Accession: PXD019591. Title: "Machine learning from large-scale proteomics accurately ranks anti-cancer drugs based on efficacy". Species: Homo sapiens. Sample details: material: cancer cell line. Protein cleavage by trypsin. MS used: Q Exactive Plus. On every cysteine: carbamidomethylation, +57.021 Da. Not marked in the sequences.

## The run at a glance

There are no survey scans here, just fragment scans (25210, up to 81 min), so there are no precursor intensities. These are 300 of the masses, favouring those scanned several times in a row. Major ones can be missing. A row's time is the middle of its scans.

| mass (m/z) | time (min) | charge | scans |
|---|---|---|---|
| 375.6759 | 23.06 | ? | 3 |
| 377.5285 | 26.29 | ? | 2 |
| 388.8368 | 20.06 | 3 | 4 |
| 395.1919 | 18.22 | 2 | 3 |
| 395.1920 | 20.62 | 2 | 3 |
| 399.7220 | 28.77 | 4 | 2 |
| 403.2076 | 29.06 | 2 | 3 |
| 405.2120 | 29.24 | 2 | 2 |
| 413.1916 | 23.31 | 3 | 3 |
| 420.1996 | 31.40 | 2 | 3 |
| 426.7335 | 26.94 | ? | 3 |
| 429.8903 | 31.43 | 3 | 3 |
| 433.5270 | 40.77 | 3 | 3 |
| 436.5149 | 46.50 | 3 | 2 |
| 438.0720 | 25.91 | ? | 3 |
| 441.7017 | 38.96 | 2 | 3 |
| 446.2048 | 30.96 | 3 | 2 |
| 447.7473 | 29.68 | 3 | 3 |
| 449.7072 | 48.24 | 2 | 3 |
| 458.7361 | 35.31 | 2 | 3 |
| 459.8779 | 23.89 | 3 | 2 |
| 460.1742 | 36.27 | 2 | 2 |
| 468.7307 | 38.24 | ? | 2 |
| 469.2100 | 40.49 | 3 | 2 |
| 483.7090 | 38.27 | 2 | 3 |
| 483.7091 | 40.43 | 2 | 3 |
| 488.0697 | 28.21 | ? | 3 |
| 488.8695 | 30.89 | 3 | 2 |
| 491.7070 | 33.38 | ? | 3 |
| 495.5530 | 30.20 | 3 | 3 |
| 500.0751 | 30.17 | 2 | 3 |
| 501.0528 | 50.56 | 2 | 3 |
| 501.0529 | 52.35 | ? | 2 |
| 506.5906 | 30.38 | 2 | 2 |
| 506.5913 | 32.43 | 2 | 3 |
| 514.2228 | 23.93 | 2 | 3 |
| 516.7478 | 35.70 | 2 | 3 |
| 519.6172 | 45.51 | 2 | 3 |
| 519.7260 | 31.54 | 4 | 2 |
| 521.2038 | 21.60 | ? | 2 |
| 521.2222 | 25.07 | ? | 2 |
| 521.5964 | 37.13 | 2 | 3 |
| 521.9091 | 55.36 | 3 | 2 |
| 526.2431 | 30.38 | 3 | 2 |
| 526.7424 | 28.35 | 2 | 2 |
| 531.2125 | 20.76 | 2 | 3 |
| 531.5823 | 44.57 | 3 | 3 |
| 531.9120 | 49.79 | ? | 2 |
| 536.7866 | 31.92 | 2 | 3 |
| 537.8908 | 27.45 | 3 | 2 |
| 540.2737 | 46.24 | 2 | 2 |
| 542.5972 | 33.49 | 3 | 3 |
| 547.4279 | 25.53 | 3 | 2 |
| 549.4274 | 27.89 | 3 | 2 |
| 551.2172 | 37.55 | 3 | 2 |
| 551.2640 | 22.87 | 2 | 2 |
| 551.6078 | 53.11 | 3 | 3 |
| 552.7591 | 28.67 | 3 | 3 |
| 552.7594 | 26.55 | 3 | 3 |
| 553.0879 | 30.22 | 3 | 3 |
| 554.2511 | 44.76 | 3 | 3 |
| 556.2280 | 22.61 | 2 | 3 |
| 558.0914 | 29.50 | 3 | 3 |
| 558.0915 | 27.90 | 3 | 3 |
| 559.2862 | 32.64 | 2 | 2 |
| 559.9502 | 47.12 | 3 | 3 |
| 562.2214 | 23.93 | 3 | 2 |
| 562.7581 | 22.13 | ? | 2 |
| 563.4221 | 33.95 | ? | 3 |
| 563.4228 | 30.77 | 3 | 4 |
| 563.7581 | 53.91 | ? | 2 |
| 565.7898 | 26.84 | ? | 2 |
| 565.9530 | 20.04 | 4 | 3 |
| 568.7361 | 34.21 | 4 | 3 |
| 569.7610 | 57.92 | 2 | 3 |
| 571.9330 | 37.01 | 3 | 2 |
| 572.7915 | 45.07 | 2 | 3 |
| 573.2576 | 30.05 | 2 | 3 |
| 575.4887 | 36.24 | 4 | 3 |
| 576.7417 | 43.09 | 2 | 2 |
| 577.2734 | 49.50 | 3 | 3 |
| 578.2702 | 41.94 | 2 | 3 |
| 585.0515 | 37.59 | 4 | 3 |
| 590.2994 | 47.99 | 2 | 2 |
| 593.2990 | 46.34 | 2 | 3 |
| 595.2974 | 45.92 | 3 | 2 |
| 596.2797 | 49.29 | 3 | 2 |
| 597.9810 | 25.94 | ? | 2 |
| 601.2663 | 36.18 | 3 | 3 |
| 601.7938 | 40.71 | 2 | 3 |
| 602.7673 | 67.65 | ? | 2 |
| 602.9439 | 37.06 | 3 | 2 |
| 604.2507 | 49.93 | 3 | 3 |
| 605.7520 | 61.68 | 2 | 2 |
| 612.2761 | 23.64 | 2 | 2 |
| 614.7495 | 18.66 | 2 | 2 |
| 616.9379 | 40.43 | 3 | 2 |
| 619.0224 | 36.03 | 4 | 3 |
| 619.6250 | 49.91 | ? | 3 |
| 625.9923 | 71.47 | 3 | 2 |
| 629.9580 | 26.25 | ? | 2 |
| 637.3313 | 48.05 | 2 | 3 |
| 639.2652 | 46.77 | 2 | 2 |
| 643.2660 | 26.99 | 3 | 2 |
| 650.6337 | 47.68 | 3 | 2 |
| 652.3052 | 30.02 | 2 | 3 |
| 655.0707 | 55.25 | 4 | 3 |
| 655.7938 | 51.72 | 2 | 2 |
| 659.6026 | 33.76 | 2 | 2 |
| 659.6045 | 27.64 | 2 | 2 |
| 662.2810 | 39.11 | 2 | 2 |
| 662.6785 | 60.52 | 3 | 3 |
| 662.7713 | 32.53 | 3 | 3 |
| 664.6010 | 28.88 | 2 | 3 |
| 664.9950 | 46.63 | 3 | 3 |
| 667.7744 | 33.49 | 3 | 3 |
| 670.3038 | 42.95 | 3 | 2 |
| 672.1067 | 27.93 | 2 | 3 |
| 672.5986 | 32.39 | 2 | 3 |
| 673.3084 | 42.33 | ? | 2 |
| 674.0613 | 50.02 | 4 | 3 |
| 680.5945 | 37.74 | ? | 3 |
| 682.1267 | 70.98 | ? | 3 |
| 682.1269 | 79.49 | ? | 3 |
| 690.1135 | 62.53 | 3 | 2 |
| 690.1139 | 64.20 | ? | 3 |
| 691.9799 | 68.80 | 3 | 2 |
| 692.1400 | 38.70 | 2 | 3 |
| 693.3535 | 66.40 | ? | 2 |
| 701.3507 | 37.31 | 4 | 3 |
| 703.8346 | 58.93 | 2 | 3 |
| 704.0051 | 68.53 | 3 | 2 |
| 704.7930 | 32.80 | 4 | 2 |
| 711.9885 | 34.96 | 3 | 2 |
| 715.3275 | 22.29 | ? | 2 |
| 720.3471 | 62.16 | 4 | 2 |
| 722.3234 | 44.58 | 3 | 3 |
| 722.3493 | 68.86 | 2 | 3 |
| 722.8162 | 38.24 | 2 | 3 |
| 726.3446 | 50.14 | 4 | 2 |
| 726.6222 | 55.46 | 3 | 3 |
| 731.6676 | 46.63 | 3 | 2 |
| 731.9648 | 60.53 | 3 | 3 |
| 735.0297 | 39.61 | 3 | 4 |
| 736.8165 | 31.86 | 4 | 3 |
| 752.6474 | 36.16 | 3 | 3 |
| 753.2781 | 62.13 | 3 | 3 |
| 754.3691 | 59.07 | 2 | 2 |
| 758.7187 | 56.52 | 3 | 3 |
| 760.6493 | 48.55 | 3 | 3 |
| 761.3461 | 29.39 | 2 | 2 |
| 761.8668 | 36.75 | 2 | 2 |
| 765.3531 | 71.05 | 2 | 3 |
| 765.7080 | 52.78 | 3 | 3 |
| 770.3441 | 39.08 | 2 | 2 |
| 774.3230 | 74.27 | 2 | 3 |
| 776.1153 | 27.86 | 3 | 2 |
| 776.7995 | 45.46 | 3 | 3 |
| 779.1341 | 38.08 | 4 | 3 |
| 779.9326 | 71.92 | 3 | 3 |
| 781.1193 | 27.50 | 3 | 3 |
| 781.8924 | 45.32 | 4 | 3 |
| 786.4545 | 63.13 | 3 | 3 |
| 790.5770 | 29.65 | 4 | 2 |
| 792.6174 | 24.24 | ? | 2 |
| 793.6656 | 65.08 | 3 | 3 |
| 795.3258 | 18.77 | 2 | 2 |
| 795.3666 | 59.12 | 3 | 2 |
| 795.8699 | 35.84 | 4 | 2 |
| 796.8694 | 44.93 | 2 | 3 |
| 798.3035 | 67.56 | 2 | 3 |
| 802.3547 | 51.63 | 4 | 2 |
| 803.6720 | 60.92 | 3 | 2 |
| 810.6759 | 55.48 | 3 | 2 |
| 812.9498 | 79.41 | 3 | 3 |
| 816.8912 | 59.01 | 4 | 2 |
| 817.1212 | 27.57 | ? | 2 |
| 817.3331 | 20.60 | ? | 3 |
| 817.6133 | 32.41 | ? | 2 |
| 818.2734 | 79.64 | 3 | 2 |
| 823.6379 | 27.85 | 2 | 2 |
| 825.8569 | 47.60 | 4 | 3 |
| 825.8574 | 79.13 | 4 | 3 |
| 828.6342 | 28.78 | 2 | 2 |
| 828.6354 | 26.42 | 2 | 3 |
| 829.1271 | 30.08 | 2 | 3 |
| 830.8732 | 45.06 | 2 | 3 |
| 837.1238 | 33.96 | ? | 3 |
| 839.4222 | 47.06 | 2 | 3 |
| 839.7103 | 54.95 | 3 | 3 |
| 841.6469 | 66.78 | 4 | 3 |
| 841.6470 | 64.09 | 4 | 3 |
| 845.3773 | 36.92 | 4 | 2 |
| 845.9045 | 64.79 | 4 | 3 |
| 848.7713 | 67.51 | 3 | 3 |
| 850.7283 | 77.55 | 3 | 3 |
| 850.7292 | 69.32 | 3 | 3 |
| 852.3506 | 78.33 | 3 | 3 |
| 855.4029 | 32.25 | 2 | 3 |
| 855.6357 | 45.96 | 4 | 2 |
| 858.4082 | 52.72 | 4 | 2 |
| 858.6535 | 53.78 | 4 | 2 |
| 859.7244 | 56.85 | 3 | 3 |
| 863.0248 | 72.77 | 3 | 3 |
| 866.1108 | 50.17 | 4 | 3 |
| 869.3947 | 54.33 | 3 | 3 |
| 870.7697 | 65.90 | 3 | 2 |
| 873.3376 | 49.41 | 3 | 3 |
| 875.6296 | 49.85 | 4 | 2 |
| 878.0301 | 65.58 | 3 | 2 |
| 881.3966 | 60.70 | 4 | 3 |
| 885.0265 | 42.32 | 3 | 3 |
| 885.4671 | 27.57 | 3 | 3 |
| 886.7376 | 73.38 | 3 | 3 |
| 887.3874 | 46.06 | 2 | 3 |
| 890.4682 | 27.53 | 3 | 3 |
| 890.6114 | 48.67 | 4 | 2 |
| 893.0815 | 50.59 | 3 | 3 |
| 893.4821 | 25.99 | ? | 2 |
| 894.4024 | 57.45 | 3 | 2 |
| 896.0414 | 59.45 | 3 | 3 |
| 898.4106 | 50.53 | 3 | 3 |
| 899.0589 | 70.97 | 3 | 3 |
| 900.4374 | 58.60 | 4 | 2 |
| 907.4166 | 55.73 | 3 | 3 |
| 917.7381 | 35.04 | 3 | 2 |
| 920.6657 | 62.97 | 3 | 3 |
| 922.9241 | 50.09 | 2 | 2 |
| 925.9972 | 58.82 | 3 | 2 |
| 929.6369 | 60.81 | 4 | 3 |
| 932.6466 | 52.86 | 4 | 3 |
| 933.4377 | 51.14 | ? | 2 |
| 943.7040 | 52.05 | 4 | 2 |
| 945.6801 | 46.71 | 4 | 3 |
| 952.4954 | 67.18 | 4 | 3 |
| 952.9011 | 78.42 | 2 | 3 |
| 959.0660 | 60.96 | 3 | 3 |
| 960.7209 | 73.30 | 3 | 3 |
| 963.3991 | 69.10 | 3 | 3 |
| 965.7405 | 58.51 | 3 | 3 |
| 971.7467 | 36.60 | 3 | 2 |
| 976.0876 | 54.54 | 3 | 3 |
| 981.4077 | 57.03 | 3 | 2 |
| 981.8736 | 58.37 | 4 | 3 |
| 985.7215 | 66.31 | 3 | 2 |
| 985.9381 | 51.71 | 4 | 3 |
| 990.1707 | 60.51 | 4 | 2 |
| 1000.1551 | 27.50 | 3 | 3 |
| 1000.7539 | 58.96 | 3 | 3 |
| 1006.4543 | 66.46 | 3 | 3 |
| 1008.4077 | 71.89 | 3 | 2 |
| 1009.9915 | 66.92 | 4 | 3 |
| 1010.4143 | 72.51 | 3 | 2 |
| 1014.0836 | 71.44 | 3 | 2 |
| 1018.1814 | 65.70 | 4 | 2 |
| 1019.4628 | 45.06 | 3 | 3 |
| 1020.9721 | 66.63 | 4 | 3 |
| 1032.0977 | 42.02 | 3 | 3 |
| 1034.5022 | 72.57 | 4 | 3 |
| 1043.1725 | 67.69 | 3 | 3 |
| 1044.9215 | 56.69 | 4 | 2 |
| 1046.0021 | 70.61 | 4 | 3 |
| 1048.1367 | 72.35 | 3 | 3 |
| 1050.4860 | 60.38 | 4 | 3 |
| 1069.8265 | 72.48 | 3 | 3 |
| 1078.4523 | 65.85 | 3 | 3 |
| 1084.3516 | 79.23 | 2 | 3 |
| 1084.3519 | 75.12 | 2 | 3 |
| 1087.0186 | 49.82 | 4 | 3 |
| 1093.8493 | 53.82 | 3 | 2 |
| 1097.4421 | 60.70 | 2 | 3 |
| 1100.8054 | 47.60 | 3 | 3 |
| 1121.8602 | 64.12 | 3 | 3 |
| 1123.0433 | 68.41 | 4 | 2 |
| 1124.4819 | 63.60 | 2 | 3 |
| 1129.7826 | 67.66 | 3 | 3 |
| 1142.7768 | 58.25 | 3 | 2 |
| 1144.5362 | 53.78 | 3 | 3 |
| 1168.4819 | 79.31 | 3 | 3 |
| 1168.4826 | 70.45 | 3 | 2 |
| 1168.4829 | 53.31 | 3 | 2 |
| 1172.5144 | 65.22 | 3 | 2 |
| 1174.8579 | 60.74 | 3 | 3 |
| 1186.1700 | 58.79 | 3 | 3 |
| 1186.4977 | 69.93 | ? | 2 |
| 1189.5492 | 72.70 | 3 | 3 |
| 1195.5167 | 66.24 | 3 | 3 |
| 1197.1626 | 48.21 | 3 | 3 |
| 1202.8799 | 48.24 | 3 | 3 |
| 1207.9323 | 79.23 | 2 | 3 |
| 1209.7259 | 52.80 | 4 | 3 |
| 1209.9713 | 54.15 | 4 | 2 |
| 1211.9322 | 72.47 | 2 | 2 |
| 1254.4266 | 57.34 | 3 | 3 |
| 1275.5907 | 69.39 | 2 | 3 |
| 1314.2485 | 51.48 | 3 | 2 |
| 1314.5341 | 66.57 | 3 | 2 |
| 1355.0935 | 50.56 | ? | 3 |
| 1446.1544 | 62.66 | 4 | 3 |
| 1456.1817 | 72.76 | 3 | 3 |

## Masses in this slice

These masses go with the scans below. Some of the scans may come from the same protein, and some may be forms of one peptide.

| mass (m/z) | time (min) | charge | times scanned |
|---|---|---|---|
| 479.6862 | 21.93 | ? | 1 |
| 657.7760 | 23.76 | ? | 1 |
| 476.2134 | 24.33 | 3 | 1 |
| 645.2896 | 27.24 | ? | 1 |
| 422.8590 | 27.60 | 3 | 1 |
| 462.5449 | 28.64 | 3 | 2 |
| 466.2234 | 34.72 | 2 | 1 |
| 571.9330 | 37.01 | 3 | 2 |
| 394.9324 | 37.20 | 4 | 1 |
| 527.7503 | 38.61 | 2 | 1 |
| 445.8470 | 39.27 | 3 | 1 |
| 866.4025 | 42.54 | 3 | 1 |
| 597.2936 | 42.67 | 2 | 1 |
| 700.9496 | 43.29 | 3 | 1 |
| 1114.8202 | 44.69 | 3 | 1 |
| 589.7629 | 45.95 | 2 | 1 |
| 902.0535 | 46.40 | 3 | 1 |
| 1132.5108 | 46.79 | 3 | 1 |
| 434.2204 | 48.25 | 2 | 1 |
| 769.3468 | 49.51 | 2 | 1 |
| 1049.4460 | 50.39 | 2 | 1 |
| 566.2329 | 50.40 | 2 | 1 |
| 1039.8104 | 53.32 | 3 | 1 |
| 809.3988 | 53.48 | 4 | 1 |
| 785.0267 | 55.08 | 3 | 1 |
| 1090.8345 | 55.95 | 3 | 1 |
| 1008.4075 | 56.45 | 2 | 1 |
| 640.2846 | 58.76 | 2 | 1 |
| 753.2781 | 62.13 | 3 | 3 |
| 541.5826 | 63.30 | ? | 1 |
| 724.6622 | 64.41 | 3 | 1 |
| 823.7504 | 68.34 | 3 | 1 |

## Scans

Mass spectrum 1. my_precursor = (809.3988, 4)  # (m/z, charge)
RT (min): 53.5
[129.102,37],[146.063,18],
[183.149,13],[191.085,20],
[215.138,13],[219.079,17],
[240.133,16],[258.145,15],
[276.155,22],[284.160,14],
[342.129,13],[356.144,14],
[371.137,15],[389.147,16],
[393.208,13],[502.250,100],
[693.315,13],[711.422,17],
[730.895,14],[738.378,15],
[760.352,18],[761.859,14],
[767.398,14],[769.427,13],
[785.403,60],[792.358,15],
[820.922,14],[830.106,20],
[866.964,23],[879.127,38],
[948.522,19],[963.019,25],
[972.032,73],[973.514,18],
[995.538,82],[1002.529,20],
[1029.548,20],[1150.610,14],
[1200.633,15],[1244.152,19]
Annotated peaks: 129.102: y1-H2O; 191.085: a2; 215.138: internal TI; 219.079: b2; 258.145: y2-H2O; 276.155: y2; 284.160: internal PSV; 356.144: internal PEE; 389.147: b4-H3PO4; 393.208: y7++; 502.250: y4; 785.403: y7; 830.106: y24+++; 866.964: y16++; 879.127: y25+++; 963.019: y18-H2O++; 972.032: y18++; 995.538: y9; 1029.548: y19++; 1150.610: y22++
Rank 1: MSS(+79.97)TIFSTGGKDPLSANHSLKPLPSVPEEK [long shot]; alternatively MSSTIFS(+79.97)TGGKDPLSANHSLKPLPSVPEEK [long shot]; alternatively MSST(+79.97)IFSTGGKDPLSANHSLKPLPSVPEEK [long shot]; alternatively MSSTIFST(+79.97)GGKDPLSANHSLKPLPSVPEEK [long shot]
These differ only in where the modification sits.
Source protein: Serine/threonine-protein kinase PAK 2 (PAK2, Q13177)

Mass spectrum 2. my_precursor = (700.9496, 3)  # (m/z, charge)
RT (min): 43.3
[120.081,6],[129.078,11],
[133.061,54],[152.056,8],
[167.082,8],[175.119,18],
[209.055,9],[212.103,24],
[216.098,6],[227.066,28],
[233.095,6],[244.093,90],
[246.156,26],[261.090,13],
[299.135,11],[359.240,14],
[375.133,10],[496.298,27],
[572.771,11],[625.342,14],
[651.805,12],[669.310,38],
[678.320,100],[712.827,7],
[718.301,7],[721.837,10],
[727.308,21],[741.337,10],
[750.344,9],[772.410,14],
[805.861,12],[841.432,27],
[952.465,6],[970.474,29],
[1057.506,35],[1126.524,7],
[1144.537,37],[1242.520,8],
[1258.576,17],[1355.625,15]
Annotated peaks: 120.081: immonium F; 175.119: y1; 212.103: internal PN; 216.098: a2; 227.066: b2-NH3; 233.095: internal ME-CO; 244.093: b2; 246.156: y2; 261.090: internal ME; 299.135: internal SPN; 359.240: y3; 375.133: b3; 496.298: y4; 572.771: y10-H3PO4++; 625.342: y5; 678.320: y12-H3PO4++; 718.301: y12-H2O++; 721.837: y13-H3PO4++; 727.308: y12++; 750.344: y14-H3PO4++; 772.410: y6; 841.432: y7-H3PO4; 970.474: y8-H3PO4; 1057.506: y9-H3PO4; 1144.537: y10-H3PO4; 1242.520: y10; 1258.576: y11-H3PO4; 1355.625: y12-H3PO4
Rank 1: DQMEGSPNSSES(+79.97)FEHIAR [very likely]
Source protein: Protein PRRC2C (PRRC2C, Q9Y520)

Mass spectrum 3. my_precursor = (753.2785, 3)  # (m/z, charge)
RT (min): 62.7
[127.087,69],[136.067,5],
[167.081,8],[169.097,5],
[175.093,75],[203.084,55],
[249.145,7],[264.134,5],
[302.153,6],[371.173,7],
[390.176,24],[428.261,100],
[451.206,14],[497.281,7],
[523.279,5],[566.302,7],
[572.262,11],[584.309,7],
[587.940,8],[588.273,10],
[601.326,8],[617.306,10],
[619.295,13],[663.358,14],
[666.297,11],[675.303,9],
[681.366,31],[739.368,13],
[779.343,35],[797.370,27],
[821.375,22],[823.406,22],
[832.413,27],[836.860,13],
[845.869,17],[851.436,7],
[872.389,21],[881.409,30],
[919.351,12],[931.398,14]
Annotated peaks: 203.084: b2; 249.145: y5-H3PO4++; 302.153: b3; 371.173: b4-H3PO4; 390.176: y7++; 428.261: y4; 497.281: y5-H3PO4; 572.262: y11-H3PO4++; 584.309: y6-H3PO4; 681.366: y7-H3PO4; 779.343: y7; 919.351: b8-H3PO4
Rank 1: AMVS(+79.97)PFHS(+79.97)PPST(+79.97)PSS(+79.97)PGVR [toss-up]; alternatively AMVS(+79.97)PFHS(+79.97)PPS(+79.97)TPSS(+79.97)PGVR [toss-up]
These differ only in where the modification sits.
Source protein: CapZ-interacting protein (RCSD1, Q6JBY9)

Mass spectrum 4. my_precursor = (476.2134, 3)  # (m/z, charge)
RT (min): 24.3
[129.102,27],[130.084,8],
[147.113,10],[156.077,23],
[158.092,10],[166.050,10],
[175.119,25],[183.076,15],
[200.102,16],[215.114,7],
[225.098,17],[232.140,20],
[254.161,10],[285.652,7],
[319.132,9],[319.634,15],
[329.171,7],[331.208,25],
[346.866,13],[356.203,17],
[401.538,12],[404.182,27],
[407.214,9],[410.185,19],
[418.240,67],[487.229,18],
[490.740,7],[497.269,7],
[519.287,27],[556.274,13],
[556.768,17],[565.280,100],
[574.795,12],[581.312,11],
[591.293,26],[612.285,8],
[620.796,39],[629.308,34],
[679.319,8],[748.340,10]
Annotated peaks: 158.092: y1-NH3; 175.119: y1; 183.076: b2-NH3; 200.102: b2; 215.114: y2-NH3; 232.140: y2; 254.161: internal RP; 331.208: y3; 356.203: b3; 418.240: y4; 487.229: y9-H3PO4++; 519.287: y5; 565.280: y10-H3PO4++; 581.312: b5; 629.308: y11-H3PO4++; 679.319: y6; 748.340: y7-H3PO4
Rank 1: AQRPQS(+79.97)CTSVGR [near certain]
Source protein: G2 and S phase-expressed protein 1 (GTSE1, Q9NYZ3)

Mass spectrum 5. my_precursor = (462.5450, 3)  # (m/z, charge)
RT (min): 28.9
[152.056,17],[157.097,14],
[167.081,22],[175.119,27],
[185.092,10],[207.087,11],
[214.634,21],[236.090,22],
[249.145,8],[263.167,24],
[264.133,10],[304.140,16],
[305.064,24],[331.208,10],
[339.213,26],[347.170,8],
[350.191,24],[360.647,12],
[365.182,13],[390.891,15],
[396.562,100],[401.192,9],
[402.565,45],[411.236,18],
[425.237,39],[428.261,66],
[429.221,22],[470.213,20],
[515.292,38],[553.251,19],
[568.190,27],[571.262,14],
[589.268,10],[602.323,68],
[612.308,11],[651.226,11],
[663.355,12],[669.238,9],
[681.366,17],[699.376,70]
Annotated peaks: 157.097: internal GV; 167.081: internal PS-H2O; 175.119: y1; 185.092: internal PS; 207.087: b2-H3PO4; 214.634: y4++; 249.145: y5-H2O++; 304.140: b3-H3PO4; 305.064: b2; 331.208: y3; 350.191: y7++; 401.192: b4-H3PO4; 411.236: y4-NH3; 428.261: y4; 515.292: y5; 568.190: b5-H2O; 589.268: b6-H3PO4; 602.323: y6; 669.238: b6-H2O; 681.366: y7-H2O; 699.376: y7
Rank 1: HS(+79.97)PPSTPSSPGVR [near certain]
Source protein: CapZ-interacting protein (RCSD1, Q6JBY9)

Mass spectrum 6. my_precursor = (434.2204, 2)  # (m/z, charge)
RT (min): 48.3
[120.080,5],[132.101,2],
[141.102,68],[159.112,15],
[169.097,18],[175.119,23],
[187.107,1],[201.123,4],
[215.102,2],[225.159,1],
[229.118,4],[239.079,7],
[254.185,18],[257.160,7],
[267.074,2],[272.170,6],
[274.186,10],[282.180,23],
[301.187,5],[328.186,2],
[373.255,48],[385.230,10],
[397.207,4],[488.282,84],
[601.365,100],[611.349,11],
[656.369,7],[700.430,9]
Annotated peaks: 169.097: b2-H3PO4; 175.119: y1; 187.107: internal DV-CO; 201.123: internal LD-CO; 215.102: internal DV; 229.118: internal LD; 239.079: a2; 257.160: y2-NH3; 267.074: b2; 274.186: y2; 282.180: b3-H3PO4; 301.187: y5++; 328.186: internal VLD; 373.255: y3; 385.230: p-H3PO4++; 397.207: b4-H3PO4; 488.282: y4; 601.365: y5; 700.430: y6
Rank 1: S(+79.97)VLDVVR [near certain]
Source protein: Tubulin beta chain (TUBB, P07437) (or a close relative)

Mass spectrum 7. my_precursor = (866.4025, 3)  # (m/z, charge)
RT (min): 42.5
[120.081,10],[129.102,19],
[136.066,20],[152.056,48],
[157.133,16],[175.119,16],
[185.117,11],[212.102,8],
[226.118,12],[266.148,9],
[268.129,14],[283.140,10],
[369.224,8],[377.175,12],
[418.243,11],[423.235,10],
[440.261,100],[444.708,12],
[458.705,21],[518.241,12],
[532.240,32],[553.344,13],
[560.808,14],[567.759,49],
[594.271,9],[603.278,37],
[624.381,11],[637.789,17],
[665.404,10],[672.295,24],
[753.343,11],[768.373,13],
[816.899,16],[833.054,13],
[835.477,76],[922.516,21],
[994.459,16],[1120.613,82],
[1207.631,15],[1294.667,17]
Annotated peaks: 120.081: immonium F; 175.119: y1; 212.102: internal PN; 266.148: internal PPA; 283.140: internal PNA; 377.175: b8-H3PO4++; 418.243: y8++; 423.235: y4-NH3; 440.261: y4; 458.705: b9-H3PO4++; 532.240: b10-H3PO4++; 553.344: y5; 560.808: y11++; 567.759: b11-H3PO4++; 603.278: b12-H3PO4++; 624.381: y6; 753.343: b8-H3PO4; 835.477: y8; 922.516: y9; 1120.613: y11; 1207.631: y12; 1294.667: y13
Rank 1: ASPGHS(+79.97)PHYFAASSPTSPNALPPAR [likely]; alternatively AS(+79.97)PGHSPHYFAASSPTSPNALPPAR [long shot]
These differ only in where the modification sits.
Source protein: Nuclear pore membrane glycoprotein 210 (NUP210, Q8TEM1)

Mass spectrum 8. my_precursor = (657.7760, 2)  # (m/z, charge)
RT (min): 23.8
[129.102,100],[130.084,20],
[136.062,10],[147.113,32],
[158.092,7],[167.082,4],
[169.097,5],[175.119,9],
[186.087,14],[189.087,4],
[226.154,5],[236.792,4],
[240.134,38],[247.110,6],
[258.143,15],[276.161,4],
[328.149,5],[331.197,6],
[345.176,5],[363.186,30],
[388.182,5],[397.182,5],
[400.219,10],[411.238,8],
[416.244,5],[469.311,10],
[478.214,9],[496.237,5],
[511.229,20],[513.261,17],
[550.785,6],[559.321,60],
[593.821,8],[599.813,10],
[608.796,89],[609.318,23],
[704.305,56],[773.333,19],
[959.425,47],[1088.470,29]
Annotated peaks: 129.102: y1-H2O; 130.084: y1-NH3; 147.113: y1; 240.134: b2-H2O; 258.143: b2; 276.161: y2; 328.149: b3-NH3; 345.176: b3; 363.186: y3; 478.214: y4; 513.261: b5-H3PO4; 608.796: p-H3PO4++; 704.305: y6; 773.333: y7-H3PO4; 959.425: y9-H3PO4; 1088.470: y10-H3PO4
Rank 1: KESVS(+79.97)PEDSEK [near certain]
Source protein: Replication factor C subunit 1 (RFC1, P35251)

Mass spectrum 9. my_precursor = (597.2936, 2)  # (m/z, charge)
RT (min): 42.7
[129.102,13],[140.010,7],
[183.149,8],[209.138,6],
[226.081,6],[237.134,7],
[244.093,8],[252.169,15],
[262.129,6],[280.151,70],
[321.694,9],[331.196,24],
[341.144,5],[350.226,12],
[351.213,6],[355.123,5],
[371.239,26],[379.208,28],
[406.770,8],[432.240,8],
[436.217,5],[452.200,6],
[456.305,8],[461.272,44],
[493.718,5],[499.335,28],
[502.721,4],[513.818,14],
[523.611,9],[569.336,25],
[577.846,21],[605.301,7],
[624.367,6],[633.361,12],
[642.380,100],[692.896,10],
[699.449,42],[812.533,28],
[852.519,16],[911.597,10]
Annotated peaks: 129.102: y1-H2O; 244.093: b3-H3PO4; 321.694: y6++; 331.196: y3; 341.144: b4-H3PO4; 432.240: y4; 461.272: y9-H3PO4++; 624.367: y6-H2O; 642.380: y6; 852.519: y8
Rank 1: SSS(+79.97)PIPLTPSK [very likely]
Source protein: MSL complex subunit 3 (MSL3, Q8N5Y2)

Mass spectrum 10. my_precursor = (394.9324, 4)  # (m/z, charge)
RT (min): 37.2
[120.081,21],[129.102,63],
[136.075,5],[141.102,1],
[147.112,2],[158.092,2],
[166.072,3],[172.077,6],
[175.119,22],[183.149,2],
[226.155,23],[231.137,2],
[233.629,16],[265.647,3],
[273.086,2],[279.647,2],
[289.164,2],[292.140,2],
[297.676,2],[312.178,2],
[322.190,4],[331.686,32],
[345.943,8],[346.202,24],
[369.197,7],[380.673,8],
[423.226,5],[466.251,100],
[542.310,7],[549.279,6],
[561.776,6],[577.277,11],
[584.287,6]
Annotated peaks: 120.081: immonium F; 136.075: immonium Y; 158.092: y1-NH3; 175.119: y1; 226.155: internal PK; 231.137: y6+++; 233.629: y4++; 289.164: y5-NH3++; 292.140: internal PGH; 297.676: y5++; 312.178: y2; 346.202: y6++; 369.197: y3; 466.251: y4; 584.287: b10-H3PO4++
Rank 1: IKSY(+79.97)S(+79.97)FPKPGHR [long shot]; alternatively IKS(+79.97)Y(+79.97)SFPKPGHR [long shot]; alternatively IKS(+79.97)YS(+79.97)FPKPGHR [long shot]
These differ only in where the modification sits.
Source protein: Tyrosine-protein kinase SYK (SYK, P43405)

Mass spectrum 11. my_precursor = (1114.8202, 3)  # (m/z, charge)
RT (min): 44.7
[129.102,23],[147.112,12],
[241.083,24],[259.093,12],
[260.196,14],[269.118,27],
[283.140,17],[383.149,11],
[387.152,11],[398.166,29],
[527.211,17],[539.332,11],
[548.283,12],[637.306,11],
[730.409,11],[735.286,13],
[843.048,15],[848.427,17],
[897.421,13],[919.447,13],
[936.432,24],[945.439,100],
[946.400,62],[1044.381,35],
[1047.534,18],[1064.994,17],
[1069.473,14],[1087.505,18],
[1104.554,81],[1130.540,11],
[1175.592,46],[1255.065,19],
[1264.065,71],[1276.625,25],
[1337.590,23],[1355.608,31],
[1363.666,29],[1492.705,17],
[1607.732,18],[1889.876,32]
Annotated peaks: 129.102: y1-H2O; 147.112: y1; 260.196: y2; 283.140: internal PGQ; 398.166: internal PGQD; 527.211: internal PGQDE; 730.409: y6; 936.432: y18-H2O++; 945.439: y18++; 1047.534: y9; 1104.554: y10; 1130.540: y21++; 1175.592: y11; 1276.625: y12; 1355.608: b14-H3PO4; 1363.666: y13; 1492.705: y14; 1607.732: y15; 1889.876: y18
Rank 1: AAGS(+79.97)PSSSDQDEKLPGQDESTAGTSEQNDILK [toss-up]; alternatively AAGSPSSS(+79.97)DQDEKLPGQDESTAGTSEQNDILK [long shot]; alternatively AAGSPSS(+79.97)SDQDEKLPGQDESTAGTSEQNDILK [long shot]; alternatively AAGSPS(+79.97)SSDQDEKLPGQDESTAGTSEQNDILK [long shot]
These differ only in where the modification sits.
Source protein: Protein PRRC2C (PRRC2C, Q9Y520)

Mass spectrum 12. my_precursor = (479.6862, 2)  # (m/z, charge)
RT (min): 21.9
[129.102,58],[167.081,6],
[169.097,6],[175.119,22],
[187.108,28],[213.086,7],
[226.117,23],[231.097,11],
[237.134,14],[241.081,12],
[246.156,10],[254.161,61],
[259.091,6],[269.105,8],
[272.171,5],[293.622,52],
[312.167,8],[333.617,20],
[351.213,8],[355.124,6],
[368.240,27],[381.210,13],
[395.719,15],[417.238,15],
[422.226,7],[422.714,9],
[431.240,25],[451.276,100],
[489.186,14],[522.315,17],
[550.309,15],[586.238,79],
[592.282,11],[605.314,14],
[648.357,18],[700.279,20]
Annotated peaks: 175.119: y1; 231.097: a2; 241.081: b2-H2O; 246.156: y2; 259.091: b2; 293.622: y4++; 355.124: b3-H2O; 489.186: y3; 586.238: y4; 700.279: y5
Rank 1: EENPY(+79.97)AR [near certain]
Source protein: Pituitary tumor-transforming gene 1 protein-interacting protein (PTTG1IP, P53801)

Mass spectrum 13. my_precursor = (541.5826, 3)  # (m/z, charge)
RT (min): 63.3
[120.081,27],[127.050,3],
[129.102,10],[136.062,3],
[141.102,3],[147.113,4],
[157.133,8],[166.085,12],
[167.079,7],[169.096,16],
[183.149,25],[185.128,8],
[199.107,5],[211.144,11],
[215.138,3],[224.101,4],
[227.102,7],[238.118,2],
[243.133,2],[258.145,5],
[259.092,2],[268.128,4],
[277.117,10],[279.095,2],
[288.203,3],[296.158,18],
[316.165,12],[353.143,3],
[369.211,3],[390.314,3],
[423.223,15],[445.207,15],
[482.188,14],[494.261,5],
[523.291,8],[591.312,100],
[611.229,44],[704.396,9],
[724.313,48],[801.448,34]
Annotated peaks: 120.081: immonium F; 127.050: b2-H3PO4; 129.102: y1-H2O; 141.102: internal PA-CO; 147.113: y1; 169.096: internal PA; 183.149: internal LP-CO; 199.107: internal PE-CO; 211.144: internal LP; 215.138: internal EL-CO; 224.101: b3-H3PO4; 227.102: internal PE; 243.133: internal EL; 258.145: y2-H2O; 259.092: internal EE; 277.117: internal FE; 296.158: y5++; 316.165: internal PAF; 353.143: b4-H3PO4; 423.223: y3; 445.207: internal PAFE; 482.188: b5-H3PO4; 494.261: y4; 591.312: y5; 611.229: b6-H3PO4; 704.396: y6; 724.313: b7-H3PO4; 801.448: y7
Rank 1: GS(+79.97)PEEELPLPAFEK [near certain]
Source protein: Tight junction-associated protein 1 (TJAP1, Q5JTD0)

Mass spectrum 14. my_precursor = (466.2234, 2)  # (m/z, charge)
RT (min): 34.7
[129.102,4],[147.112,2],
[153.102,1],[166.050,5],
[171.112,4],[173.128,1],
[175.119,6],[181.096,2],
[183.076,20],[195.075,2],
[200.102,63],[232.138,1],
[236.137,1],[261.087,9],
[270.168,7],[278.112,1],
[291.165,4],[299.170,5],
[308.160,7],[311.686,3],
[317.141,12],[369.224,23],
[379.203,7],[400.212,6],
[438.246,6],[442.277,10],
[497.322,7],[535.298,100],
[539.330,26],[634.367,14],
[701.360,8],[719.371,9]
Annotated peaks: 175.119: y1; 195.075: b2-NH3; 232.138: y2; 270.168: y5++; 311.686: y6-H3PO4++; 442.277: y4; 539.330: y5
Rank 1: NPT(+79.97)PPIGR [very likely]

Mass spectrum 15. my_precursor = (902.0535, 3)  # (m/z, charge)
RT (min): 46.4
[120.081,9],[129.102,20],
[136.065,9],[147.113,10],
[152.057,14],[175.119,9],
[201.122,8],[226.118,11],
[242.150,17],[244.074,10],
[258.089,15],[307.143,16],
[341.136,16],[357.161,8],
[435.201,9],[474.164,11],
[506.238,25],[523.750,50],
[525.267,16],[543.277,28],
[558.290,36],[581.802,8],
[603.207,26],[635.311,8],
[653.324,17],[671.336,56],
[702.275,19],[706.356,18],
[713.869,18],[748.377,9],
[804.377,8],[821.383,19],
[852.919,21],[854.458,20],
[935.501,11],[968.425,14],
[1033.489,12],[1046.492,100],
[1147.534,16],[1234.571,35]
Annotated peaks: 129.102: y1-H2O; 147.113: y1; 201.122: b2; 226.118: internal QP; 258.089: internal PC; 307.143: y2; 435.201: y3; 474.164: internal PCSE; 506.238: y4; 523.750: y9++; 543.277: b6-H3PO4; 603.207: internal PCSEE; 671.336: b7-H3PO4; 702.275: internal PCSEEV; 706.356: y6; 821.383: y7; 968.425: y17++; 1046.492: y9; 1147.534: y10; 1234.571: y11
Rank 1: ISSSS(+79.97)VQPCSEEVSTPQDSLAQCK [long shot]; alternatively ISSS(+79.97)SVQPCSEEVSTPQDSLAQCK [long shot]; alternatively ISS(+79.97)SSVQPCSEEVSTPQDSLAQCK [long shot]
These differ only in where the modification sits.
Source protein: Probable helicase with zinc finger domain (HELZ, P42694)

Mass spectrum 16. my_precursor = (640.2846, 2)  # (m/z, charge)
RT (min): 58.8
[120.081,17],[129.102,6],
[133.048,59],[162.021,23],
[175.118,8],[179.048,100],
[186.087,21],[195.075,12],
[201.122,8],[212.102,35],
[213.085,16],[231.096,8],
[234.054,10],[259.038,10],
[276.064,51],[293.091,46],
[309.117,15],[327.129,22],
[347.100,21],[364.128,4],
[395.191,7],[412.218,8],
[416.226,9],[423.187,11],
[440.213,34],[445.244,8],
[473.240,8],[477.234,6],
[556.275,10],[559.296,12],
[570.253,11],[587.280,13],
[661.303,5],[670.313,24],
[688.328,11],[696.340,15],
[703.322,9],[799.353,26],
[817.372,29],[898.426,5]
Annotated peaks: 120.081: immonium F; 179.048: y1; 186.087: internal AN; 195.075: b2-NH3; 212.102: b2; 213.085: internal PD; 231.096: internal TE; 276.064: y2-NH3; 293.091: y2; 309.117: b3-H2O; 327.129: b3; 347.100: y3-NH3; 364.128: y3; 412.218: a4; 423.187: b4-NH3; 440.213: b4; 473.240: internal PDIF; 477.234: internal DIFT; 570.253: b5-NH3; 587.280: b5; 670.313: b6-H2O; 688.328: b6; 799.353: b7-H2O; 817.372: b7; 898.426: b8-H2O
Rank 1: NPDIFTEVANC [near certain]
Source protein: E3 ubiquitin-protein ligase HUWE1 (HUWE1, Q7Z6Z7)

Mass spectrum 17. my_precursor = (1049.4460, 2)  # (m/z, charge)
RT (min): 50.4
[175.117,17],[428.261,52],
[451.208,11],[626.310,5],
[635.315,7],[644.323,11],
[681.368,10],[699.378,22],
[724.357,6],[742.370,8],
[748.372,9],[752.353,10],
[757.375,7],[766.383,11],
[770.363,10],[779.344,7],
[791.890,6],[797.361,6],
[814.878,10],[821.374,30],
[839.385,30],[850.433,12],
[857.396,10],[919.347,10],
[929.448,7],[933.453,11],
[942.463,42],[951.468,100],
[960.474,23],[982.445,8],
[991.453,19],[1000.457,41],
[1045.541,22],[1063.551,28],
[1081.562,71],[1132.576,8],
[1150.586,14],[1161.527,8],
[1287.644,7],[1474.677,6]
Annotated peaks: 175.117: y1; 428.261: y4; 644.323: y13-H3PO4++; 681.368: y7-H2O; 699.378: y7; 752.353: b7-H3PO4; 766.383: y15-H3PO4++; 919.347: b8-H3PO4; 1000.457: p-H3PO4++; 1063.551: y11-H2O; 1081.562: y11; 1150.586: y12-H3PO4; 1287.644: y13-H3PO4
Rank 1: AMVS(+79.97)PFHS(+79.97)PPSTPSSPGVR [toss-up]; alternatively AMVS(+79.97)PFHSPPST(+79.97)PSSPGVR [long shot]; alternatively AMVS(+79.97)PFHSPPSTPSS(+79.97)PGVR [long shot]; alternatively AMVS(+79.97)PFHSPPS(+79.97)TPSSPGVR [long shot]
These differ only in where the modification sits.
Source protein: CapZ-interacting protein (RCSD1, Q6JBY9)

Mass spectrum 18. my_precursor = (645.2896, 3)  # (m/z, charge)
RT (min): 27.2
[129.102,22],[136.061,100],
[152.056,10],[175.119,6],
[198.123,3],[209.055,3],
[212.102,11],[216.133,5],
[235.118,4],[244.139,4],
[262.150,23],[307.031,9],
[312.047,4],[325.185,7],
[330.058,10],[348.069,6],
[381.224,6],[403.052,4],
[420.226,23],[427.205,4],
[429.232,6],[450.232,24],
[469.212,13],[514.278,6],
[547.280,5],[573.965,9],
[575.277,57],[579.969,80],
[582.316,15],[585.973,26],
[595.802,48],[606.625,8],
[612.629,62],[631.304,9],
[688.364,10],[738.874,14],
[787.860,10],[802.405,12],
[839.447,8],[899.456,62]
Annotated peaks: 175.119: y1; 198.123: internal KS-H2O; 212.102: internal PN; 216.133: internal KS; 244.139: b2; 262.150: y2; 325.185: internal PNL; 427.205: b4-H3PO4; 450.232: y8++; 469.212: b8-H3PO4++; 514.278: y9++; 575.277: y5; 612.629: p-H3PO4+++; 631.304: b11-H3PO4++; 688.364: y6; 787.860: b14-H3PO4++; 802.405: y7; 899.456: y8
Rank 1: SRS(+79.97)NS(+79.97)KSKPNLPSESR [long shot]; alternatively S(+79.97)RSNS(+79.97)KSKPNLPSESR [long shot]; alternatively SRS(+79.97)NSKS(+79.97)KPNLPSESR [long shot]; alternatively S(+79.97)RSNSKS(+79.97)KPNLPSESR [long shot]
These differ only in where the modification sits.
Source protein: Serine/arginine-rich splicing factor 4 (SRSF4, Q08170)

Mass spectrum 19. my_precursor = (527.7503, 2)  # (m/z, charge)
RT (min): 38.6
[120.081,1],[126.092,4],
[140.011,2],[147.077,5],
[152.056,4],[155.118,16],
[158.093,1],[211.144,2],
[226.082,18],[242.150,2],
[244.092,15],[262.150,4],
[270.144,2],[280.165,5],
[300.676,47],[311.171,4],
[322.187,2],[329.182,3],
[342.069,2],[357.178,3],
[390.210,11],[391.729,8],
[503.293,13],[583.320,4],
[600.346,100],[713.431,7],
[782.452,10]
Annotated peaks: 147.077: a2; 158.093: y1-NH3; 211.144: internal LP; 242.150: internal LQ; 244.092: b3-H3PO4; 262.150: y2; 300.676: y5++; 311.171: internal LQS-H2O; 329.182: internal LQS; 342.069: b3; 357.178: b4-H3PO4; 390.210: y3; 391.729: y7-H3PO4++; 503.293: y4; 583.320: y5-NH3; 600.346: y5; 713.431: y6; 782.452: y7-H3PO4
Rank 1: SSS(+79.97)LPLQSR [very likely]
Source protein: E3 ubiquitin-protein ligase HUWE1 (HUWE1, Q7Z6Z7)

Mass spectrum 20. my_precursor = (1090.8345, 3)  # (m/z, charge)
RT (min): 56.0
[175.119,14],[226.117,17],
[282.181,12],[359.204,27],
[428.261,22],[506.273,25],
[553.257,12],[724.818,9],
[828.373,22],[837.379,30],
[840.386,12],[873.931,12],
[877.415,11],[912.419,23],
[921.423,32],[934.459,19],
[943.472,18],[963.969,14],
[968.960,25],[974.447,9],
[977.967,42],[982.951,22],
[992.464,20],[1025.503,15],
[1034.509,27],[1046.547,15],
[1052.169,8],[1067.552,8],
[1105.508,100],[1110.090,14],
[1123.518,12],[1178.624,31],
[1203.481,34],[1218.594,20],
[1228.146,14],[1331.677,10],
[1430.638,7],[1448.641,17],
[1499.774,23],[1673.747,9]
Annotated peaks: 175.119: y1; 226.117: internal PQ; 282.181: internal PAL; 359.204: y3; 506.273: y4; 553.257: y10-H3PO4++; 724.818: b12++; 828.373: b14-H2O++; 837.379: b14++; 877.415: y8-H3PO4; 912.419: b16-H2O++; 921.423: b16++; 968.960: b17-H2O++; 977.967: b17++; 1025.503: b18-H2O++; 1034.509: b18++; 1105.508: y10-H3PO4; 1110.090: y20-H3PO4++; 1178.624: y21-H3PO4++; 1203.481: y10; 1218.594: y11-H3PO4; 1228.146: y22-H3PO4++; 1331.677: y12-H3PO4; 1430.638: b12-H2O; 1448.641: b12; 1499.774: y14-H3PO4; 1673.747: b14
Rank 1: ENDEDDVHQRPLPQPALLPMSS(+79.97)NTFPSR [long shot]; alternatively ENDEDDVHQRPLPQPALLPMS(+79.97)SNTFPSR [long shot]; alternatively ENDEDDVHQRPLPQPALLPMSSNT(+79.97)FPSR [long shot]
These differ only in where the modification sits.
Source protein: Lymphocyte cytosolic protein 2 (LCP2, Q13094)

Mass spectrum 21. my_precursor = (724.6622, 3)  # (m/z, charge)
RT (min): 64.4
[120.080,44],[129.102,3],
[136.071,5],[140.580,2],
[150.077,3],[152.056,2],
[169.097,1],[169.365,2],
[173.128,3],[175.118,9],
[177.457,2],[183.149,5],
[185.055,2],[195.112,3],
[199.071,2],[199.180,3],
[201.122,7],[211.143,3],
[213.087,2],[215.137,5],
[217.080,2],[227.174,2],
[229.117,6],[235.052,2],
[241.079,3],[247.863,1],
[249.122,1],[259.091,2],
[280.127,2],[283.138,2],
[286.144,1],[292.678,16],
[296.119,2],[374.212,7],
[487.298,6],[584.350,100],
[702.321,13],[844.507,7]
Annotated peaks: 120.080: immonium F; 173.128: internal LS-CO; 175.118: y1; 183.149: internal IP-CO; 199.071: internal SE-H2O; 199.180: a2; 201.122: internal LS; 211.143: internal IP; 217.080: internal SE; 227.174: b2; 241.079: internal EE-H2O; 259.091: internal EE; 292.678: y5++; 374.212: y3; 487.298: y4; 584.350: y5; 844.507: y7
Rank 1: LLSSES(+79.97)EDEEEFIPLAQR [long shot]; alternatively LLSS(+79.97)ESEDEEEFIPLAQR [long shot]; alternatively LLS(+79.97)SESEDEEEFIPLAQR [long shot]
These differ only in where the modification sits.
Source protein: Structure-specific endonuclease subunit EME1 (EME1, Q96AY2)

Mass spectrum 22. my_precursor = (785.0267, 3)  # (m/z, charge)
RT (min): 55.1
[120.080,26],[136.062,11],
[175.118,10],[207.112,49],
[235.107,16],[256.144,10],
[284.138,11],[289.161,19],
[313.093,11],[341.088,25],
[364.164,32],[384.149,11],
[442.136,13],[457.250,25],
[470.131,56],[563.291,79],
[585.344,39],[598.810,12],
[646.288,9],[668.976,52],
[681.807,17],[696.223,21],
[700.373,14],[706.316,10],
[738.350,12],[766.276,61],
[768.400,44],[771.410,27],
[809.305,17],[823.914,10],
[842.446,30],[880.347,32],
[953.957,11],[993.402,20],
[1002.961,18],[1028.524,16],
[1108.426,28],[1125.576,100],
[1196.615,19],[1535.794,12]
Annotated peaks: 120.080: immonium F; 175.118: y1; 207.112: a2; 235.107: b2; 256.144: internal PW-CO; 284.138: internal PW; 313.093: internal PY(+79.97)-CO; 341.088: internal PY(+79.97); 457.250: y4; 470.131: internal PY(+79.97)E; 563.291: y10++; 585.344: y5; 598.810: y11++; 668.976: y17+++; 696.223: internal PY(+79.97)EPE; 700.373: y6; 768.400: y14++; 771.410: y7; 809.305: internal PY(+79.97)EPEL; 823.914: y15-H2O++; 842.446: y8; 1002.961: y17++; 1028.524: y9; 1125.576: y10; 1196.615: y11; 1535.794: y14
Rank 1: SFNPY(+79.97)EPELAPWAADKGPQR [near certain]
Source protein: Tyrosine-protein kinase SYK (SYK, P43405)

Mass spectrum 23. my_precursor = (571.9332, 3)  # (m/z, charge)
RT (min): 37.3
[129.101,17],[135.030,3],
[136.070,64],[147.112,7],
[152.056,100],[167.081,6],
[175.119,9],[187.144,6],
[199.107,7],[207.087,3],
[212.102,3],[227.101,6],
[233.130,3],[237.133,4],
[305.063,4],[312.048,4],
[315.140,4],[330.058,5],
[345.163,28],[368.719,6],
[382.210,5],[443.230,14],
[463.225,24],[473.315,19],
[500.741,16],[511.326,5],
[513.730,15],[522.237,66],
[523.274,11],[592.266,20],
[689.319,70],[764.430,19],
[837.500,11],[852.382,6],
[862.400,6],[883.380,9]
Annotated peaks: 167.081: b2-H3PO4; 175.119: y1; 345.163: y6++; 382.210: b4-H3PO4; 463.225: y4; 592.266: y5; 689.319: y6; 764.430: b8-H3PO4; 852.382: y7; 862.400: b8
Rank 1: S(+79.97)PSKPTLAYPESNSR [very likely]
Source protein: Centrosomal protein of 57 kDa (CEP57, Q86XR8)

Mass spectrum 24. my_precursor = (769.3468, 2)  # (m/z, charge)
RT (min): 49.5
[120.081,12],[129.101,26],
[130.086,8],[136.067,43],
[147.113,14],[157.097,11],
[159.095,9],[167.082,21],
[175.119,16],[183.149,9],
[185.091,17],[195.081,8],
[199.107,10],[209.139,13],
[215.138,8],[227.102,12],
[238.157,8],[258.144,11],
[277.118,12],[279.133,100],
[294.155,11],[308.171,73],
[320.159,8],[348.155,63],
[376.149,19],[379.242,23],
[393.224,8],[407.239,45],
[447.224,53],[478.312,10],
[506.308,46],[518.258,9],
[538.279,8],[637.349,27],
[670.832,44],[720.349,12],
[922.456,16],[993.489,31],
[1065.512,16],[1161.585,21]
Annotated peaks: 279.133: y2; 294.155: internal GHV; 308.171: b3; 348.155: y3-H3PO4; 379.242: a4; 393.224: internal GHVV; 407.239: b4; 447.224: y4-H3PO4; 478.312: a5; 506.308: b5; 518.258: y5-H3PO4; 637.349: b6; 922.456: b9; 993.489: b10; 1161.585: b12-H3PO4
Rank 1: LGHVVMGNNAVS(+79.97)PY [near certain]
Source protein: Eukaryotic translation initiation factor 3 subunit E (EIF3E, P60228)

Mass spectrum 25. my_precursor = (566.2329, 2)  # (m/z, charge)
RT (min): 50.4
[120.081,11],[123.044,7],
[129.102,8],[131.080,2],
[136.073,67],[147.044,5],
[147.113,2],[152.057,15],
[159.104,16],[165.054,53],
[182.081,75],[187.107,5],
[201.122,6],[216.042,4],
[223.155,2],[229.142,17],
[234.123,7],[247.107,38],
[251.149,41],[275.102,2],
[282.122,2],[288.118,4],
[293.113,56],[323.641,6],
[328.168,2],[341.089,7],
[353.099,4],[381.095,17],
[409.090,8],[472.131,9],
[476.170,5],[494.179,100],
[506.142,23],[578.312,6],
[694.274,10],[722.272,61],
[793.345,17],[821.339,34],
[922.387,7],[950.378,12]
Annotated peaks: 136.073: immonium Y; 182.081: y1; 216.042: immonium Y(ph); 223.155: a2; 251.149: b2; 293.113: y2-H2O; 328.168: internal PMV; 341.089: internal Y(+79.97)P; 353.099: internal HY(+79.97)-CO; 381.095: internal HY(+79.97); 472.131: internal Y(+79.97)PM; 476.170: b3-H2O; 494.179: b3; 694.274: a5; 722.272: b5; 793.345: a6; 821.339: b6; 922.387: a7; 950.378: b7
Rank 1: LHY(+79.97)PMVEY [near certain]
Source protein: Utrophin (UTRN, P46939)

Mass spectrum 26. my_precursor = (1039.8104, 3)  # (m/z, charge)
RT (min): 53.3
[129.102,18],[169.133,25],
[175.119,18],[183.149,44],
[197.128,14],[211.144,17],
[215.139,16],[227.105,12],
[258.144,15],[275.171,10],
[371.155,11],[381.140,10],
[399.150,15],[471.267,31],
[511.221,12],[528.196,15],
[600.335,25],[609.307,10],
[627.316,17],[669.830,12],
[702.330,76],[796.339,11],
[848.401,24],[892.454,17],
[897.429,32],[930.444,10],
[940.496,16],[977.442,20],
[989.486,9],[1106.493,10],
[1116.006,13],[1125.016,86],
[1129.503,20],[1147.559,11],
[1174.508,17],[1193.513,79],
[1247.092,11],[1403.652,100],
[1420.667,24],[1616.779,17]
Annotated peaks: 129.102: y1-H2O; 169.133: internal PV-CO; 183.149: internal PI-CO; 197.128: internal PV; 211.144: internal PI; 215.139: internal IT; 258.144: y2-NH3; 275.171: y2; 371.155: internal SGEP; 702.330: y12++; 848.401: y7; 977.442: y8; 1106.493: y9; 1174.508: b11; 1193.513: y10; 1403.652: y12; 1420.667: b15-H3PO4; 1616.779: b17-H3PO4
Rank 1: SSVS(+79.97)DAPVHITASGEPVPISEESEELDQK [long shot]; alternatively S(+79.97)SVSDAPVHITASGEPVPISEESEELDQK [long shot]; alternatively SS(+79.97)VSDAPVHITASGEPVPISEESEELDQK [long shot]
These differ only in where the modification sits.
Source protein: Chromodomain-helicase-DNA-binding protein 1 (CHD1, O14646)

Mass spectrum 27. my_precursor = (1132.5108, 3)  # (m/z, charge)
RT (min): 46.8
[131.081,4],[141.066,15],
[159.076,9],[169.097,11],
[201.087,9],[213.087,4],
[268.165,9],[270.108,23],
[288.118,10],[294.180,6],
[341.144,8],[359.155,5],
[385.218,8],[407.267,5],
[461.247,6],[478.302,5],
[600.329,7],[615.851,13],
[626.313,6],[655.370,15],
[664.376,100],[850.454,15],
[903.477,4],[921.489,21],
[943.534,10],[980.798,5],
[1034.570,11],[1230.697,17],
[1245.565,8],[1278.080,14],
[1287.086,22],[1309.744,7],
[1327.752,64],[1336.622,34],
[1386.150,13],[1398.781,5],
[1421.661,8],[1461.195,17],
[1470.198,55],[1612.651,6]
Annotated peaks: 131.081: a2; 141.066: b2-H2O; 159.076: b2; 169.097: internal AP; 201.087: internal EA; 213.087: internal PD; 268.165: internal PAV; 270.108: b3-H2O; 288.118: b3; 294.180: internal PPV; 341.144: b4-H2O; 359.155: b4; 385.218: y3; 407.267: internal PPVI; 461.247: y8++; 478.302: internal PPVIA; 615.851: y11++; 626.313: b7; 655.370: y12-H2O++; 664.376: y12++; 850.454: y7; 903.477: y8-H2O; 921.489: y8; 1034.570: y9; 1230.697: y11; 1245.565: y22++; 1287.086: y23-H3PO4++; 1309.744: y12-H2O; 1327.752: y12; 1336.622: y24-H3PO4++; 1386.150: y25-H3PO4++; 1398.781: y13; 1421.661: y26-H3PO4++; 1470.198: y27-H3PO4++
Rank 1: GTEAPAVVT(+79.97)EEEDDDEETAPPVIAPRPDHTK [very likely]
Source protein: Serine/threonine-protein kinase PAK 2 (PAK2, Q13177)

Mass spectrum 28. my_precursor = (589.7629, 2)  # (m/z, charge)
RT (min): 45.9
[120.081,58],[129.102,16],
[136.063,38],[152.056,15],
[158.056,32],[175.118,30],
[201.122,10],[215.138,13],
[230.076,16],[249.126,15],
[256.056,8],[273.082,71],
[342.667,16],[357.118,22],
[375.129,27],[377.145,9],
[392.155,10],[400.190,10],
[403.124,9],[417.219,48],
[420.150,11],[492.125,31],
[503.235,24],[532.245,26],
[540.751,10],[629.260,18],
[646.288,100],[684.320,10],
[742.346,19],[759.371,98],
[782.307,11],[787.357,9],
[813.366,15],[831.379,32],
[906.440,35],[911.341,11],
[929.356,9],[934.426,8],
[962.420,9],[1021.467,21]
Annotated peaks: no ion series assigned
Rank 1: no confident match

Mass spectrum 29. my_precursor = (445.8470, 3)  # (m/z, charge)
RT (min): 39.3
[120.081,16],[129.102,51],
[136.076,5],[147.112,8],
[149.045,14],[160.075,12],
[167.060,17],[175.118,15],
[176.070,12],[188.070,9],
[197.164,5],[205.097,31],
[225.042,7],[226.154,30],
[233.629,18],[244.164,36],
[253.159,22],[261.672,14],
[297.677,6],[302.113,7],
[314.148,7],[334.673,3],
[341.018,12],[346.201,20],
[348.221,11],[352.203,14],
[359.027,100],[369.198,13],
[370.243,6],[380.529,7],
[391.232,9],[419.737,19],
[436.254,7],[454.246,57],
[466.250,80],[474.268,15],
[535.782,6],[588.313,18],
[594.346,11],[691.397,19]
Annotated peaks: 120.081: immonium F; 136.076: immonium Y; 175.118: y1; 233.629: y4++; 297.677: y5++; 346.201: y6++; 369.198: y3; 419.737: y7++; 454.246: y8-H3PO4++; 466.250: y4; 535.782: y9-H3PO4++; 594.346: y5; 691.397: y6
Rank 1: S(+79.97)YS(+79.97)FPKPGHR [very likely]; alternatively SY(+79.97)S(+79.97)FPKPGHR [long shot]
These differ only in where the modification sits.
Source protein: Tyrosine-protein kinase SYK (SYK, P43405)

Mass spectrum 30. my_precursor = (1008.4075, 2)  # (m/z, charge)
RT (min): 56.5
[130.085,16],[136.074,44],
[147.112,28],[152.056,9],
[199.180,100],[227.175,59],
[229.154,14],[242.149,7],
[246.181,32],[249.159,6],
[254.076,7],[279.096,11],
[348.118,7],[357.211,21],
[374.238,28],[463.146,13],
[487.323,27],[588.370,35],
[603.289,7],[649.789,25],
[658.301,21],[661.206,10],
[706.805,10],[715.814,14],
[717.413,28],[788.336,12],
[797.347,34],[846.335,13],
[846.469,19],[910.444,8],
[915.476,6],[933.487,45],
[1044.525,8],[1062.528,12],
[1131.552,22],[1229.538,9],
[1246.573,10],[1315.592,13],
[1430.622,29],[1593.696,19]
Annotated peaks: 130.085: y1-NH3; 136.074: immonium Y; 147.112: y1; 199.180: a2; 227.175: b2; 229.154: y2-NH3; 242.149: internal LQ; 246.181: y2; 279.096: internal YD; 357.211: y3-NH3; 374.238: y3; 487.323: y4; 588.370: y5; 717.413: y6; 846.335: y14-H3PO4++; 915.476: y8-H2O; 933.487: y8; 1044.525: y9-H2O; 1062.528: y9; 1131.552: y10-H3PO4; 1246.573: y11-H3PO4
Rank 1: IIYDS(+79.97)DS(+79.97)ESEETLQVK [toss-up]; alternatively IIY(+79.97)DSDS(+79.97)ESEETLQVK [toss-up]
These differ only in where the modification sits.
Source protein: Replication factor C subunit 1 (RFC1, P35251)

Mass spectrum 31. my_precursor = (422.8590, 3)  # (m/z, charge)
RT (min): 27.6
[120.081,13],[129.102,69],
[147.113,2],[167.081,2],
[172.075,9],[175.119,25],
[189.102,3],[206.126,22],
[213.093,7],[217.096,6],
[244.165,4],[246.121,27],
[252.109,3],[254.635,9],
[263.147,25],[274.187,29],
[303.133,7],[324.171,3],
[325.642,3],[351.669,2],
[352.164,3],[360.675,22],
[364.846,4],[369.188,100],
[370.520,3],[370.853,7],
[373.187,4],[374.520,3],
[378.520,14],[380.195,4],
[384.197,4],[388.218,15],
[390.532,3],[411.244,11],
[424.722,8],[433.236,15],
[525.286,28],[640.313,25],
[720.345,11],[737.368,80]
Annotated peaks: 120.081: immonium F; 175.119: y1; 206.126: y3++; 252.109: internal NH; 254.635: y4-NH3++; 263.147: y4++; 274.187: y2; 360.675: y6-NH3++; 369.188: y6++; 411.244: y3; 424.722: y7-NH3++; 433.236: y7++; 525.286: y4; 640.313: y5; 720.345: y6-NH3; 737.368: y6
Rank 1: SS(+79.97)FKPDNHVR [toss-up]; alternatively S(+79.97)SFKPDNHVR [toss-up]
These differ only in where the modification sits.
Source protein: Protein PRRC2C (PRRC2C, Q9Y520)

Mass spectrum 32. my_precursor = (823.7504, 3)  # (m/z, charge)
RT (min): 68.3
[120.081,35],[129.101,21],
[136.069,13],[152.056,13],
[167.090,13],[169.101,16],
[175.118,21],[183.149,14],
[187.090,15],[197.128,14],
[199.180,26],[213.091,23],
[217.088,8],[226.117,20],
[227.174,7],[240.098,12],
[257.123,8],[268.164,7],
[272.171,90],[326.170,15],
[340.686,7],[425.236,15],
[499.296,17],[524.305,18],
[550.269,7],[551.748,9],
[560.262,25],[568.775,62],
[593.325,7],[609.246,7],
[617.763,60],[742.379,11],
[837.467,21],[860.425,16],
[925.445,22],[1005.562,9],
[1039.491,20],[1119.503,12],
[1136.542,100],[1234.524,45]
Annotated peaks: 175.118: y1; 199.180: a2; 227.174: b2; 272.171: y2; 326.170: internal PDL; 425.236: internal PDLV; 499.296: y4; 524.305: internal PDLVV; 568.775: y10-H3PO4++; 609.246: y10-NH3++; 617.763: y10++; 742.379: y6; 837.467: b8; 925.445: y8-H3PO4; 1005.562: b10-H2O; 1039.491: y9-H3PO4; 1136.542: y10-H3PO4; 1234.524: y10
Rank 1: LIGEPDLVVSVIPNNS(+79.97)NENIPR [very likely]
Source protein: RecQ-mediated genome instability protein 1 (RMI1, Q9H9A7)

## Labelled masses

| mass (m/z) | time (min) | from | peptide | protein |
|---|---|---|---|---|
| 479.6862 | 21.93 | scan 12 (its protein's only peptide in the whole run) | EENPY(+79.97)AR | PTTG1IP (rests on one peptide) |
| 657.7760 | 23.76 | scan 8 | KESVS(+79.97)PEDSEK | RFC1 |
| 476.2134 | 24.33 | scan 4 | AQRPQS(+79.97)CTSVGR | GTSE1 |
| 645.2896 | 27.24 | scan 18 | SRS(+79.97)NS(+79.97)KSKPNLPSESR (site uncertain) | SRSF4 |
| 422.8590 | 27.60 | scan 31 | SS(+79.97)FKPDNHVR (site uncertain) | PRRC2C |
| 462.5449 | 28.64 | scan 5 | HS(+79.97)PPSTPSSPGVR | RCSD1 |
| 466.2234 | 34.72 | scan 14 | NPT(+79.97)PPIGR | - |
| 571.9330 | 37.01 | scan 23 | S(+79.97)PSKPTLAYPESNSR | CEP57 |
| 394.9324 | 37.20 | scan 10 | IKSY(+79.97)S(+79.97)FPKPGHR (site uncertain) | SYK |
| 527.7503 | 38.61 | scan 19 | SSS(+79.97)LPLQSR | HUWE1 |
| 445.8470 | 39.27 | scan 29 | S(+79.97)YS(+79.97)FPKPGHR (site uncertain) | SYK |
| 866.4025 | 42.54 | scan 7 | ASPGHS(+79.97)PHYFAASSPTSPNALPPAR (site uncertain) | NUP210 |
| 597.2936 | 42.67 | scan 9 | SSS(+79.97)PIPLTPSK | MSL3 |
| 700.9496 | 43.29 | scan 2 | DQMEGSPNSSES(+79.97)FEHIAR | PRRC2C |
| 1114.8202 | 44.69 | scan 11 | AAGS(+79.97)PSSSDQDEKLPGQDESTAGTSEQNDILK (site uncertain) | PRRC2C |
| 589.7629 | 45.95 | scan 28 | unknown | - |
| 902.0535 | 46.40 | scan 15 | ISSSS(+79.97)VQPCSEEVSTPQDSLAQCK (site uncertain) | HELZ |
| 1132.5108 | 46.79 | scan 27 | GTEAPAVVT(+79.97)EEEDDDEETAPPVIAPRPDHTK | PAK2 |
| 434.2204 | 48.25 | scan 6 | S(+79.97)VLDVVR | TUBB (or a close relative) |
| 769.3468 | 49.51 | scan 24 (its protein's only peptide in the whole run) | LGHVVMGNNAVS(+79.97)PY | EIF3E (rests on one peptide) |
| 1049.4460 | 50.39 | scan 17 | AMVS(+79.97)PFHS(+79.97)PPSTPSSPGVR (site uncertain) | RCSD1 |
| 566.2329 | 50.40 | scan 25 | LHY(+79.97)PMVEY | UTRN |
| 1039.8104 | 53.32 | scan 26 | SSVS(+79.97)DAPVHITASGEPVPISEESEELDQK (site uncertain) | CHD1 |
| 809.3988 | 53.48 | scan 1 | MSS(+79.97)TIFSTGGKDPLSANHSLKPLPSVPEEK (site uncertain) | PAK2 |
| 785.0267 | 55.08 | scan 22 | SFNPY(+79.97)EPELAPWAADKGPQR | SYK |
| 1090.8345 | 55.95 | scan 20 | ENDEDDVHQRPLPQPALLPMSS(+79.97)NTFPSR (site uncertain) | LCP2 |
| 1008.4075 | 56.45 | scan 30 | IIYDS(+79.97)DS(+79.97)ESEETLQVK (site uncertain) | RFC1 |
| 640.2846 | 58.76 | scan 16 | NPDIFTEVANC | HUWE1 |
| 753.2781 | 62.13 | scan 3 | AMVS(+79.97)PFHS(+79.97)PPST(+79.97)PSS(+79.97)PGVR (site uncertain) | RCSD1 |
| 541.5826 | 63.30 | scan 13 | GS(+79.97)PEEELPLPAFEK | TJAP1 |
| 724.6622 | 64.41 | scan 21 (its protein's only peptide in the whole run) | LLSSES(+79.97)EDEEEFIPLAQR (site uncertain) | EME1 (rests on one peptide) |
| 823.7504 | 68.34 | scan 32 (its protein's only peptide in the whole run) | LIGEPDLVVSVIPNNS(+79.97)NENIPR | RMI1 (rests on one peptide) |

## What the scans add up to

- Scans 1 and 27: 2 peptides of Serine/threonine-protein kinase PAK 2 (PAK2, Q13177). These scans cover residues 18-47 and 161-191 of its 524 residues.
- Scans 2, 11 and 31: 3 peptides of Protein PRRC2C (PRRC2C, Q9Y520). These scans cover residues 184-215, 774-791 and 1303-1312 of its 2896 residues.
- Scans 3, 5 and 17: 2 peptides of CapZ-interacting protein (RCSD1, Q6JBY9). These scans cover residues 113-131 of its 416 residues.
- Scans 8 and 30: 2 peptides of Replication factor C subunit 1 (RFC1, P35251). These scans cover residues 65-80 and 364-374 of its 1148 residues.
- Scans 10, 22 and 29: 3 peptides of Tyrosine-protein kinase SYK (SYK, P43405). These scans cover residues 293-304 and 319-338 of its 635 residues.
- Scans 16 and 19: 2 peptides of E3 ubiquitin-protein ligase HUWE1 (HUWE1, Q7Z6Z7). These scans cover residues 1881-1891 and 2593-2601 of its 4374 residues.